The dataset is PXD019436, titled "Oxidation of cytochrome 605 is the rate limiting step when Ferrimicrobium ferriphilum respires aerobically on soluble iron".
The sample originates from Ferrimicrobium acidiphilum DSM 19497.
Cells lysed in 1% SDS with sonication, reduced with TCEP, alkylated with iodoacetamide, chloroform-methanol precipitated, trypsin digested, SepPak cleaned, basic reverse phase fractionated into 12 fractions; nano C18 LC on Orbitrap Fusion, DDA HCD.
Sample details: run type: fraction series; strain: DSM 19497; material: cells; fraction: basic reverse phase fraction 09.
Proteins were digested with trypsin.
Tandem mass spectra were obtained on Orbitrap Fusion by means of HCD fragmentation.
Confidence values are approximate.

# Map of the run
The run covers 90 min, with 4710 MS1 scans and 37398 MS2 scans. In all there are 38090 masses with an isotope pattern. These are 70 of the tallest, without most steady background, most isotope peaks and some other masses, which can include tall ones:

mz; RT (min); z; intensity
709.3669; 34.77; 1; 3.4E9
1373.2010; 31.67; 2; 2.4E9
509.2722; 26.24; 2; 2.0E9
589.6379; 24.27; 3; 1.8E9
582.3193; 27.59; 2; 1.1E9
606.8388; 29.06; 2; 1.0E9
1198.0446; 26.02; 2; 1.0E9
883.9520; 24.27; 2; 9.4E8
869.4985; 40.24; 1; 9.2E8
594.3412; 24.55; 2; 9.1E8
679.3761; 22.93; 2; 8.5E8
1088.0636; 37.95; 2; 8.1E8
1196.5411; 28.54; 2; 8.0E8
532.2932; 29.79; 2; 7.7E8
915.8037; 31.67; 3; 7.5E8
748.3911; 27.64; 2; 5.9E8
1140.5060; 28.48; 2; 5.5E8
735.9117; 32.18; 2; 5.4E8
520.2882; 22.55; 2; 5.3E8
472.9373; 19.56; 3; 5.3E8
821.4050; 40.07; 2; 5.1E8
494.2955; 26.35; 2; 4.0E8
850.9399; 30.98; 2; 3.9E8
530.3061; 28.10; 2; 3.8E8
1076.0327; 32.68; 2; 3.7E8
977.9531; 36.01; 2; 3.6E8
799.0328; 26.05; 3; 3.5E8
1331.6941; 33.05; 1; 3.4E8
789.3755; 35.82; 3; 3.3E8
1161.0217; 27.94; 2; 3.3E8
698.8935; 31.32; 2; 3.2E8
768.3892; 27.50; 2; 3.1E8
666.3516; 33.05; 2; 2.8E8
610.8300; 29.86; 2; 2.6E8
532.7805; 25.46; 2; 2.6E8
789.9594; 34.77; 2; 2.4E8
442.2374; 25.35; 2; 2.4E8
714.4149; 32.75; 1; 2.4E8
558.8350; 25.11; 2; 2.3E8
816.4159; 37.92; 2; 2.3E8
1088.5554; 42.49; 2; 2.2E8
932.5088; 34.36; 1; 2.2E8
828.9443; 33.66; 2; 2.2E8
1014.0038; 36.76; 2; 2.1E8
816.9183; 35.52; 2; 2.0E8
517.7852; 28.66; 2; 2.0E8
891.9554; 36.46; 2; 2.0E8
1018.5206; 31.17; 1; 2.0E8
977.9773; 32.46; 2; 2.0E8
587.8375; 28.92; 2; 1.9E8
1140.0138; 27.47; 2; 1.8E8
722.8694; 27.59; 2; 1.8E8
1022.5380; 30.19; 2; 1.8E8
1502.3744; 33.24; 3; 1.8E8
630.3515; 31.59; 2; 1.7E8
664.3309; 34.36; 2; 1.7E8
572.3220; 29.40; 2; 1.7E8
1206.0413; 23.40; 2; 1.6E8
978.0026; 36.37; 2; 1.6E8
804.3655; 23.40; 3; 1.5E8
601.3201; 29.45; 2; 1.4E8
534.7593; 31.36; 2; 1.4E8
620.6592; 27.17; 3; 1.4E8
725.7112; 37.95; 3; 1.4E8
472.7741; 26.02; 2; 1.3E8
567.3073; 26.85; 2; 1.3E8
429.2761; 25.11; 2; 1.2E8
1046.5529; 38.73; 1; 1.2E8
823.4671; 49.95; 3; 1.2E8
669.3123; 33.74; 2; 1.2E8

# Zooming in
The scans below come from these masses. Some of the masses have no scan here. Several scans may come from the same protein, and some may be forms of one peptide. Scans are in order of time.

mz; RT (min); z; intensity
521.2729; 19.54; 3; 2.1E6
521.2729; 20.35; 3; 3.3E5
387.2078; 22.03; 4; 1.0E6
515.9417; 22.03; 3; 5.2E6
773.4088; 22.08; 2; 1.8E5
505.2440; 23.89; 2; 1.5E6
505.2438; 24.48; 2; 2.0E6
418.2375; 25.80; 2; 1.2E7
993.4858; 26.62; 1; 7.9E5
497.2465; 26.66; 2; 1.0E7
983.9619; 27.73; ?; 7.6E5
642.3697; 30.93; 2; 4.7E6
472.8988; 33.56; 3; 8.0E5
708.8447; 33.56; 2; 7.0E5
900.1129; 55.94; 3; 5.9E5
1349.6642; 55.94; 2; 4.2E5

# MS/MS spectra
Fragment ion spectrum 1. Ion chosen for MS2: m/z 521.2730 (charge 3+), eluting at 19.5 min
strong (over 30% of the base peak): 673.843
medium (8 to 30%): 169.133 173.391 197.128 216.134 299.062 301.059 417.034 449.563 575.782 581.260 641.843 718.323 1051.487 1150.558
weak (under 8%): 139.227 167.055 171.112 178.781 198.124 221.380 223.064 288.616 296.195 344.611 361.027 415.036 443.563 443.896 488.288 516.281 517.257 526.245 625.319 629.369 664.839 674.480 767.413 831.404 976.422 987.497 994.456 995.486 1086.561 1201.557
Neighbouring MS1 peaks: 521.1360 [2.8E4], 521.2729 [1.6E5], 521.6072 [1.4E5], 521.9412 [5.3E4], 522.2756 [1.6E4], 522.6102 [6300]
What each peak is: 581.260 is y5, 718.323 is y6, 831.404 is y7, 1051.487 is y9, 526.245 is y9(2+), 1150.558 is y10, 575.782 is y10(2+), 625.319 is y11(2+), 673.843 is y12(2+), 449.563 is y12(3+), 216.134 is b2, 987.497 is y9-CH4SO, 1086.561 is y10-CH4SO, 641.843 is y12-CH4SO(2+), 664.839 is y12-H2O(2+), 198.124 is b2-H2O, 169.133 is internal-PV-CO, 197.128 is internal-PV, 296.195 is internal-PVV, 516.281 is internal-PVVGY, 629.369 is internal-PVVGYL
Call: SKPVVGYLHTGM[+15.9949]EK
How sure: firm
Source protein: NADH-quinone oxidoreductase subunit D (nqo4, A0A0D8FXH2)

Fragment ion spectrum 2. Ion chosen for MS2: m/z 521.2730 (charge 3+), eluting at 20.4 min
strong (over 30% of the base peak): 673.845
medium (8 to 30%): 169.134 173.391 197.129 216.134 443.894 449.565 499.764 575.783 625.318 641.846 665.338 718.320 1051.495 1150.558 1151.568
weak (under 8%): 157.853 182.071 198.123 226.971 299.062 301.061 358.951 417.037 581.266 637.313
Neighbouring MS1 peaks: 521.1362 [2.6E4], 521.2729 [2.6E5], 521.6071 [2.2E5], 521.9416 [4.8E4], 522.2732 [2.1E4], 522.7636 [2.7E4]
The same precursor as scan 1. Shared peaks include scan 1's y5, y6, y9, y10, y10(2+), y11(2+), y12(2+) and y12(3+).
What each peak is: 581.266 is y5, 718.320 is y6, 1051.495 is y9, 1150.558 is y10, 575.783 is y10(2+), 625.318 is y11(2+), 673.845 is y12(2+), 449.565 is y12(3+), 216.134 is b2, 641.846 is y12-CH4SO(2+), 198.123 is b2-H2O, 169.134 is internal-PV-CO, 197.129 is internal-PV, 1151.568 is y10 iso1
Call: SKPVVGYLHTGM[+15.9949]EK
How sure: good
Source protein: NADH-quinone oxidoreductase subunit D (nqo4, A0A0D8FXH2)

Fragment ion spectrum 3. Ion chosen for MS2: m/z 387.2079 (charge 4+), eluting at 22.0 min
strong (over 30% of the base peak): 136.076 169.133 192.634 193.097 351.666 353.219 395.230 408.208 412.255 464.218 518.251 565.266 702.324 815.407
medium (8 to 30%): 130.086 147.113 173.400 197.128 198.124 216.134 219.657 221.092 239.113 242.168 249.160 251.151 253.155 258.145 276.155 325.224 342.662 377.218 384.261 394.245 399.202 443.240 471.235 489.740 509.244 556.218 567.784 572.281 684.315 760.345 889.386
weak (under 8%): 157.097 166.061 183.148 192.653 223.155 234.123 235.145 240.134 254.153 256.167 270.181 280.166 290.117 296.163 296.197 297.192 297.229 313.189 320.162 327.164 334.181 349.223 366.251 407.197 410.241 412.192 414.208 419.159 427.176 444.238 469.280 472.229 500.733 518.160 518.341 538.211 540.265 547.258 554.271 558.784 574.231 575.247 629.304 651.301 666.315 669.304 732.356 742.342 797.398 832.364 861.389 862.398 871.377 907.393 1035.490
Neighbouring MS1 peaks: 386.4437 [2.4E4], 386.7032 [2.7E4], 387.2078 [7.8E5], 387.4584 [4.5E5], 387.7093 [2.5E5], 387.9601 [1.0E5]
Against scan 1, the neutral mass is about 15.99 Da lighter. Shared peaks include that scan's b2. Shifted by that mass, divided by the ion's charge: scan 1's y5 to 565.266, y6 to 702.324, y7 to 815.407, y9 to 1035.490, y9(2+) to 518.251.
What each peak is: 147.113 is y1, 276.155 is y2, 407.197 is y3, 464.218 is y4, 565.266 is y5, 702.324 is y6, 351.666 is y6(2+), 815.407 is y7, 408.208 is y7(2+), 489.740 is y8(2+), 1035.490 is y9, 518.251 is y9(2+), 567.784 is y10(2+), 216.134 is b2, 313.189 is b3, 157.097 is b3(2+), 412.255 is b4, 256.167 is b5(2+), 130.086 is y1-NH3, 258.145 is y2-H2O, 547.258 is y5-H2O, 684.315 is y6-H2O, 342.662 is y6-H2O(2+), 797.398 is y7-H2O, 399.202 is y7-H2O(2+), 509.244 is y9-H2O(2+), 558.784 is y10-H2O(2+), 198.124 is b2-H2O, 296.163 is b3-NH3, 394.245 is b4-H2O, 395.230 is b4-NH3, 384.261 is a4, 169.133 is internal-PV-CO, 193.097 is internal-GY-CO, 197.128 is internal-PV, 221.092 is internal-GY, 223.155 is internal-LH-CO, 239.113 is internal-HT, 251.151 is internal-LH, 290.117 is internal-TGM, 296.197 is internal-PVV, 320.162 is internal-VGY, 325.224 is internal-KPV, 353.219 is internal-PVVG, 419.159 is internal-TGME, 427.176 is internal-HTGM, 471.235 is internal-GYLH, 136.076 is imm Y
Call: SKPVVGYLHTGMEK
How sure: firm
Source protein: NADH-quinone oxidoreductase subunit D (nqo4, A0A0D8FXH2)

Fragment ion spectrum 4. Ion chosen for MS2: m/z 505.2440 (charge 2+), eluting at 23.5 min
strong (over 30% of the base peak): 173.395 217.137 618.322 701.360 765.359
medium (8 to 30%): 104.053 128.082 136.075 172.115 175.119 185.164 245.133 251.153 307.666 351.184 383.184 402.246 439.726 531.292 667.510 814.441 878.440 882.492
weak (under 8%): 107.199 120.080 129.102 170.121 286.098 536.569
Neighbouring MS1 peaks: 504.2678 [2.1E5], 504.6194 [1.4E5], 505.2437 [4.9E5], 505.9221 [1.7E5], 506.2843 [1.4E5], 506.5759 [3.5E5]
What each peak is: 175.119 is y1, 402.246 is y3, 531.292 is y4, 618.322 is y5, 765.359 is y6, 383.184 is y6(2+), 878.440 is y7, 439.726 is y7(2+), 245.133 is b2, 701.360 is y6-CH4SO, 351.184 is y6-CH4SO(2+), 814.441 is y7-CH4SO, 217.137 is a2, 104.053 is imm M
Call: MLM[+15.9949]SELNR
How sure: firm
Source protein: NADH-quinone oxidoreductase subunit D (nqo4, A0A0D8FXH2)

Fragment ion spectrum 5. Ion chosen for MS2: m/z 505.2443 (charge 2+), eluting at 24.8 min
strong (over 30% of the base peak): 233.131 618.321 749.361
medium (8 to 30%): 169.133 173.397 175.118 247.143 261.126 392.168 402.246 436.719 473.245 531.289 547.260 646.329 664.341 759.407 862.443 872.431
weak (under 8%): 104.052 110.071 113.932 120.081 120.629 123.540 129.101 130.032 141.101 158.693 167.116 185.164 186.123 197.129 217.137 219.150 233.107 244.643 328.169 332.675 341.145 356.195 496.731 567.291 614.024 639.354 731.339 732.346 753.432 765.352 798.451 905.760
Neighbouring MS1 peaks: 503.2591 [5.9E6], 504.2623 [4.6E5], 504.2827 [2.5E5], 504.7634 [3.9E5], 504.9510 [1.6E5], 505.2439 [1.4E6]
Same precursor as scan 4. A modification may sit on another residue here, which would move the fragments between the two sites. Shared peaks include scan 4's y1, y3, y4 and y5.
What each peak is: 175.118 is y1, 402.246 is y3, 531.289 is y4, 618.321 is y5, 749.361 is y6, 862.443 is y7, 261.126 is b2, 392.168 is b3, 197.129 is b2-CH4SO, 328.169 is b3-CH4SO, 233.131 is a2, 473.245 is precursor-CH4SO(2+), 496.731 is precursor-NH3(2+), 104.052 is imm M
Call: M[+15.9949]LMSELNR
How sure: firm
Source protein: NADH-quinone oxidoreductase subunit D (nqo4, A0A0D8FXH2)

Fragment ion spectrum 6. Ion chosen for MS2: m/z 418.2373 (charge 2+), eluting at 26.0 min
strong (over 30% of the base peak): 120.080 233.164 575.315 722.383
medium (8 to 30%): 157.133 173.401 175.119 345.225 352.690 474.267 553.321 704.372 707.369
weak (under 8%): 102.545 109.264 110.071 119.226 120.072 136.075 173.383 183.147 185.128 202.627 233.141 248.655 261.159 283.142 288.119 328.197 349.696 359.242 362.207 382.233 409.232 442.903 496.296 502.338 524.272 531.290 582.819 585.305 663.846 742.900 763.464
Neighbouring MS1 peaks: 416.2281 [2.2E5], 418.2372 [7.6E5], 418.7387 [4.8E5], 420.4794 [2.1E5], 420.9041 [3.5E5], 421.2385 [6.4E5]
What each peak is: 175.119 is y1, 345.225 is y3, 474.267 is y4, 575.315 is y5, 722.383 is y6, 261.159 is b2, 362.207 is b3, 328.197 is y3-NH3, 704.372 is y6-H2O, 352.690 is y6-H2O(2+), 233.164 is a2, 409.232 is precursor-H2O(2+), 288.119 is internal-TEG, 120.080 is imm F
Call: LFTEGIR
How sure: firm
Source protein: NADH-quinone oxidoreductase subunit D (nqo4, A0A0D8FXH2)

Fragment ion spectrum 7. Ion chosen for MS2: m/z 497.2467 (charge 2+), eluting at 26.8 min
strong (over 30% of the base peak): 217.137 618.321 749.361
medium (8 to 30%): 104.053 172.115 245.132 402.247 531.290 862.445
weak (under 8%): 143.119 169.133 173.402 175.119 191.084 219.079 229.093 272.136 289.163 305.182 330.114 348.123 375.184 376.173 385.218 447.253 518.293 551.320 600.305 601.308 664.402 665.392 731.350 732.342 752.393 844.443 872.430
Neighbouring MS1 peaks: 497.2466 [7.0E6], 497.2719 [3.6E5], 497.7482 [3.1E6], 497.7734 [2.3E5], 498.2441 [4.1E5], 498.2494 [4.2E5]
Against scan 4, this peptide measures about 15.99 Da lighter. The peaks in common include scan 4's b2, y1, y3, y4 and y5. Shifted by that mass, divided by the ion's charge: that scan's y6 to 749.361, y6(2+) to 375.184, y7 to 862.445.
What each peak is: 175.119 is y1, 289.163 is y2, 402.247 is y3, 531.290 is y4, 618.321 is y5, 749.361 is y6, 375.184 is y6(2+), 862.445 is y7, 245.132 is b2, 376.173 is b3, 272.136 is y2-NH3, 385.218 is y3-NH3, 600.305 is y5-H2O, 731.350 is y6-H2O, 732.342 is y6-NH3, 844.443 is y7-H2O, 217.137 is a2, 191.084 is internal-MS-CO, 219.079 is internal-MS, 330.114 is internal-MSE-H2O, 348.123 is internal-MSE, 104.053 is imm M
Call: MLMSELNR
How sure: firm
Source protein: NADH-quinone oxidoreductase subunit D (nqo4, A0A0D8FXH2)
Probably mixed in: GGNVLFVGTK, 2+, precursor 496.28. Ions: 229.093 is b3, 305.182 is y3, 551.320 is y5, 664.402 is y6

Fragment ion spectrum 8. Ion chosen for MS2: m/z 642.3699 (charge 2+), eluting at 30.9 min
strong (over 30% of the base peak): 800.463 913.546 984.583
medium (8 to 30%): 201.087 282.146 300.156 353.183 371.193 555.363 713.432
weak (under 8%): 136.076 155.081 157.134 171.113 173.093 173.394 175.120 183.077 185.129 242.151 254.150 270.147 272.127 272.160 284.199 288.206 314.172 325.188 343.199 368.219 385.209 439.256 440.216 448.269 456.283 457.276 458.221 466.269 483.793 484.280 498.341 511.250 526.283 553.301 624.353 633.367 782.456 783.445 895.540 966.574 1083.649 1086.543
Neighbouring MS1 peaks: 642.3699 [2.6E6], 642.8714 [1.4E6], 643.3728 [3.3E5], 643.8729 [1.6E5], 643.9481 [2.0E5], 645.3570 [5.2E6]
What each peak is: 175.120 is y1, 288.206 is y2, 498.341 is y4, 555.363 is y5, 713.432 is y7, 800.463 is y8, 913.546 is y9, 457.276 is y9(2+), 984.583 is y10, 1083.649 is y11, 201.087 is b2, 300.156 is b3, 371.193 is b4, 484.280 is b5, 782.456 is y8-H2O, 783.445 is y8-NH3, 895.540 is y9-H2O, 448.269 is y9-H2O(2+), 966.574 is y10-H2O, 483.793 is y10-H2O(2+), 183.077 is b2-H2O, 282.146 is b3-H2O, 353.183 is b4-H2O, 466.269 is b5-H2O, 553.301 is b6-H2O, 173.093 is a2, 272.160 is a3, 343.199 is a4, 456.283 is a5, 633.367 is precursor-H2O(2+), 155.081 is internal-GP, 157.134 is internal-AL-CO, 171.113 is internal-AV, 185.129 is internal-AL, 242.151 is internal-AVA, 284.199 is internal-VAL
Call: EAVALSASGPILR
How sure: firm
Source protein: NADH-quinone oxidoreductase subunit D (nqo4, A0A0D8FXH2)

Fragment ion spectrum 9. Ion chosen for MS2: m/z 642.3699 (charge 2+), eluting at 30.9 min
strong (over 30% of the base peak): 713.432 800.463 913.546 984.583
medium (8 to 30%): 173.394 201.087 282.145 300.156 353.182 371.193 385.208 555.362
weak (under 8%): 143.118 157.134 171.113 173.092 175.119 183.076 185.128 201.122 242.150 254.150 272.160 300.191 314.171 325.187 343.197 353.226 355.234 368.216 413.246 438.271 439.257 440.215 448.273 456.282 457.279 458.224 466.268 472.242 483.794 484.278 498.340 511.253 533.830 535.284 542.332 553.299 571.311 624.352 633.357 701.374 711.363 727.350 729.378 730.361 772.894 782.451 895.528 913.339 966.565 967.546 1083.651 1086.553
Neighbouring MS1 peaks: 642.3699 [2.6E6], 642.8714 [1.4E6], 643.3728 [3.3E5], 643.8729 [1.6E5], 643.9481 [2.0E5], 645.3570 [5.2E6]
The same precursor as scan 8 and at about the same time. Recurring here: that scan's y4, y5, y7, y8, y9, y9(2+), y10 and y11.
What each peak is: 175.119 is y1, 498.340 is y4, 555.362 is y5, 713.432 is y7, 800.463 is y8, 913.546 is y9, 457.279 is y9(2+), 984.583 is y10, 1083.651 is y11, 542.332 is y11(2+), 201.087 is b2, 300.156 is b3, 371.193 is b4, 484.278 is b5, 571.311 is b6, 729.378 is b8, 782.451 is y8-H2O, 895.528 is y9-H2O, 448.273 is y9-H2O(2+), 966.565 is y10-H2O, 483.794 is y10-H2O(2+), 183.076 is b2-H2O, 282.145 is b3-H2O, 353.182 is b4-H2O, 466.268 is b5-H2O, 553.299 is b6-H2O, 711.363 is b8-H2O, 173.092 is a2, 272.160 is a3, 343.197 is a4, 456.282 is a5, 143.118 is internal-AV-CO, 157.134 is internal-AL-CO, 171.113 is internal-AV, 185.128 is internal-AL, 201.122 is internal-LS, 242.150 is internal-AVA, 355.234 is internal-AVAL
Call: EAVALSASGPILR
How sure: firm
Source protein: NADH-quinone oxidoreductase subunit D (nqo4, A0A0D8FXH2)

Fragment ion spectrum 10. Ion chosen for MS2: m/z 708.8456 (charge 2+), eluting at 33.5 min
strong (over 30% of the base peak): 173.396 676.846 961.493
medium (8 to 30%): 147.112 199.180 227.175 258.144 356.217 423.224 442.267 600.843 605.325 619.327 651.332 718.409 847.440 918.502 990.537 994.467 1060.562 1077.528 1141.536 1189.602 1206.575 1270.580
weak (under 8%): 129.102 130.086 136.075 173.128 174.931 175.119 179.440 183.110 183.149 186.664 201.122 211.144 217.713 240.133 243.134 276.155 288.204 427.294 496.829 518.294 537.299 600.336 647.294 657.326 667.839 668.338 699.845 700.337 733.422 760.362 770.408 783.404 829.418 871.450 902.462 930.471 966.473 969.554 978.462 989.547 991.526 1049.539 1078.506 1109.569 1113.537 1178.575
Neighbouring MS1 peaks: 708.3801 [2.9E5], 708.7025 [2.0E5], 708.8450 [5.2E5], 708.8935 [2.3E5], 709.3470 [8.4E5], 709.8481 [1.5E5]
What each peak is: 147.112 is y1, 276.155 is y2, 423.224 is y3, 657.326 is y5, 770.408 is y6, 651.332 is y10(2+), 760.362 is b6, 994.467 is b8, 1141.536 is b9, 1270.580 is b10, 129.102 is y1-H2O, 130.086 is y1-NH3, 258.144 is y2-H2O, 783.404 is b7-CH4SO, 930.471 is b8-CH4SO, 1206.575 is b10-CH4SO, 966.473 is a8, 1113.537 is a9, 676.846 is precursor-CH4SO(2+), 699.845 is precursor-H2O(2+), 700.337 is precursor-NH3(2+)
Call: DREM[+15.9949]VLSFFEK
How sure: firm
Source protein: NADH-quinone oxidoreductase subunit D (nqo4, A0A0D8FXH2)
Probably mixed in: LLEVNELSTEIR, 2+, precursor 708.39. Ions: 175.119 is y1, 227.175 is b2, 288.204 is y2, 356.217 is b3, 518.294 is y4, 605.325 is y5, 718.409 is y6, 961.493 is y8, 1060.562 is y9, 1189.602 is y10

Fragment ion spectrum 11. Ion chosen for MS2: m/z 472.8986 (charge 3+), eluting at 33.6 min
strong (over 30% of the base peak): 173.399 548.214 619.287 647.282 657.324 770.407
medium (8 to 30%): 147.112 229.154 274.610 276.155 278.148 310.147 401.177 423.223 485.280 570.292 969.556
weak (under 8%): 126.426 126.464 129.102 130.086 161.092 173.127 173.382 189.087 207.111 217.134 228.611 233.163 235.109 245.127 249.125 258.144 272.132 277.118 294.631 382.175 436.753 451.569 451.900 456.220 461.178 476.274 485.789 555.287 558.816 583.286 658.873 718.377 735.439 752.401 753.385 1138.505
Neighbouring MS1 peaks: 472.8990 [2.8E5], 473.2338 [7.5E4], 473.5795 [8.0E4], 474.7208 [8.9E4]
The same neutral mass as scan 10, at another charge and at about the same time. Shared peaks include scan 10's y1, y2, y3, y5 and y6.
What each peak is: 147.112 is y1, 276.155 is y2, 423.223 is y3, 570.292 is y4, 657.324 is y5, 770.407 is y6, 272.132 is b2, 401.177 is b3, 548.214 is b4, 274.610 is b4(2+), 647.282 is b5, 129.102 is y1-H2O, 130.086 is y1-NH3, 258.144 is y2-H2O, 752.401 is y6-H2O, 753.385 is y6-NH3, 583.286 is b5-CH4SO, 619.287 is a5, 451.569 is precursor-CH4SO(3+), 207.111 is internal-SF-CO, 235.109 is internal-SF, 249.125 is internal-FE-CO, 277.118 is internal-FE, 382.175 is internal-SFF, 451.900 is precursor-CH4SO(3+) iso1
Call: DREM[+15.9949]VLSFFEK
How sure: firm
Source protein: NADH-quinone oxidoreductase subunit D (nqo4, A0A0D8FXH2)

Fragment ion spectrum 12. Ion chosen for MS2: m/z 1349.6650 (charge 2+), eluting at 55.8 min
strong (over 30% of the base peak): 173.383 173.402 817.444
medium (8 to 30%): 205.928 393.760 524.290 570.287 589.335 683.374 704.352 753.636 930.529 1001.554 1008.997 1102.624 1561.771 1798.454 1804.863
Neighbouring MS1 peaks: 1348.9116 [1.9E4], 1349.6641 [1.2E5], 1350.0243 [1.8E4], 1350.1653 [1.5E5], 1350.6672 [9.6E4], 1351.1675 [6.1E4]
What each peak is: 589.335 is y5, 704.352 is y6, 817.444 is y7, 930.529 is y8, 1001.554 is y9, 1102.624 is y10, 570.287 is b7, 683.374 is b8
Call: VGGVAADLPDGWEDDVTAIIDTIEAR
How sure: good
Source protein: NADH-quinone oxidoreductase subunit D (nqo4, A0A0D8FXH2)

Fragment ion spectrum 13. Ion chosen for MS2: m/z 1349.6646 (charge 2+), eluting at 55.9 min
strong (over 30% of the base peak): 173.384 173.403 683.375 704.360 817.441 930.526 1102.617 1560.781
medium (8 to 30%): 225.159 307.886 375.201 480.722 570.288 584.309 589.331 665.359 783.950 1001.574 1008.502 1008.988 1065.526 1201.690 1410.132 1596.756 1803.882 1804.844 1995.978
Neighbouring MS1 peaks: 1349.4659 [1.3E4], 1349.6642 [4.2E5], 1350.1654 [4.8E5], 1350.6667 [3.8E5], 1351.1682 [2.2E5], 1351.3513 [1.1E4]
Same precursor as scan 12 and at about the same time. Shared peaks include scan 12's b7, b8, y5, y6, y7, y8, y9 and y10.
What each peak is: 375.201 is y3, 589.331 is y5, 704.360 is y6, 817.441 is y7, 930.526 is y8, 1001.574 is y9, 1102.617 is y10, 1201.690 is y11, 1560.781 is y14, 1803.882 is y16, 570.288 is b7, 683.375 is b8, 665.359 is b8-H2O
Call: VGGVAADLPDGWEDDVTAIIDTIEAR
How sure: good
Source protein: NADH-quinone oxidoreductase subunit D (nqo4, A0A0D8FXH2)

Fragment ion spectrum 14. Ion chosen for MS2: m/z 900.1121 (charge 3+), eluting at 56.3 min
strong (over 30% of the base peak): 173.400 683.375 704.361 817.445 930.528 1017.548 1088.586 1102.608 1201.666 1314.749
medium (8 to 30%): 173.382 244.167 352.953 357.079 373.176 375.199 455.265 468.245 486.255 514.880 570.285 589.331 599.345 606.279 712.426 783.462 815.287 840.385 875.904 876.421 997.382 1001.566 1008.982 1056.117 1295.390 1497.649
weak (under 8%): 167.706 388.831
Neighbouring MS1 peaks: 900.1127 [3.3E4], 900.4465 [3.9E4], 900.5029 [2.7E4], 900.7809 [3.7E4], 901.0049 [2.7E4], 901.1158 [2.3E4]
Same neutral mass as scan 13, in a different charge state and at about the same time. The peaks in common include that scan's y3, y5, y6, y7, y8, y9, y10 and y11.
What each peak is: 375.199 is y3, 589.331 is y5, 704.361 is y6, 817.445 is y7, 930.528 is y8, 1001.566 is y9, 1102.608 is y10, 1201.666 is y11, 455.265 is b6, 570.285 is b7, 683.375 is b8, 1497.649 is b15
Call: VGGVAADLPDGWEDDVTAIIDTIEAR
How sure: good
Source protein: NADH-quinone oxidoreductase subunit D (nqo4, A0A0D8FXH2)
Probably mixed in: LDASVLLAPIMGFIDPK, 2+, precursor 900.50. Ions: 244.167 is y2, 486.255 is b5, 599.345 is b6, 712.426 is b7, 783.462 is b8, 1017.548 is y9, 1088.586 is y10, 1314.749 is y12

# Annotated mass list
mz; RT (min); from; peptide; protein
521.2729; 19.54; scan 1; SKPVVGYLHTGM[+15.9949]EK; nqo4
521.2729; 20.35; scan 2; SKPVVGYLHTGM[+15.9949]EK; nqo4
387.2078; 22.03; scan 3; SKPVVGYLHTGMEK; nqo4
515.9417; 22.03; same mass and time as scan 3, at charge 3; SKPVVGYLHTGMEK; nqo4
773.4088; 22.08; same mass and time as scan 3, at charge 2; SKPVVGYLHTGMEK; nqo4
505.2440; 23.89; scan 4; MLM[+15.9949]SELNR; nqo4
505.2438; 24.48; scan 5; M[+15.9949]LMSELNR; nqo4
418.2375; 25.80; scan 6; LFTEGIR; nqo4
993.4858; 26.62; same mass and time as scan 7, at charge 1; MLMSELNR; nqo4
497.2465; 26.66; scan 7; MLMSELNR; nqo4
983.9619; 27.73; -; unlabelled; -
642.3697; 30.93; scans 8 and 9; EAVALSASGPILR; nqo4
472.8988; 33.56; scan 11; DREM[+15.9949]VLSFFEK; nqo4
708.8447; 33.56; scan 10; DREM[+15.9949]VLSFFEK; nqo4
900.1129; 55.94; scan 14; VGGVAADLPDGWEDDVTAIIDTIEAR; nqo4
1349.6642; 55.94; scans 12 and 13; VGGVAADLPDGWEDDVTAIIDTIEAR; nqo4

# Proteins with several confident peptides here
- Scans 1, 2, 3, 4, 5, 6, 7, 8, 9, 10, 11, 12, 13 and 14: 6 peptides of NADH-quinone oxidoreductase subunit D (nqo4, A0A0D8FXH2). These scans cover residues 96-109, 159-166, 193-203, 216-241, 269-281 and 371-377 of its 450 residues.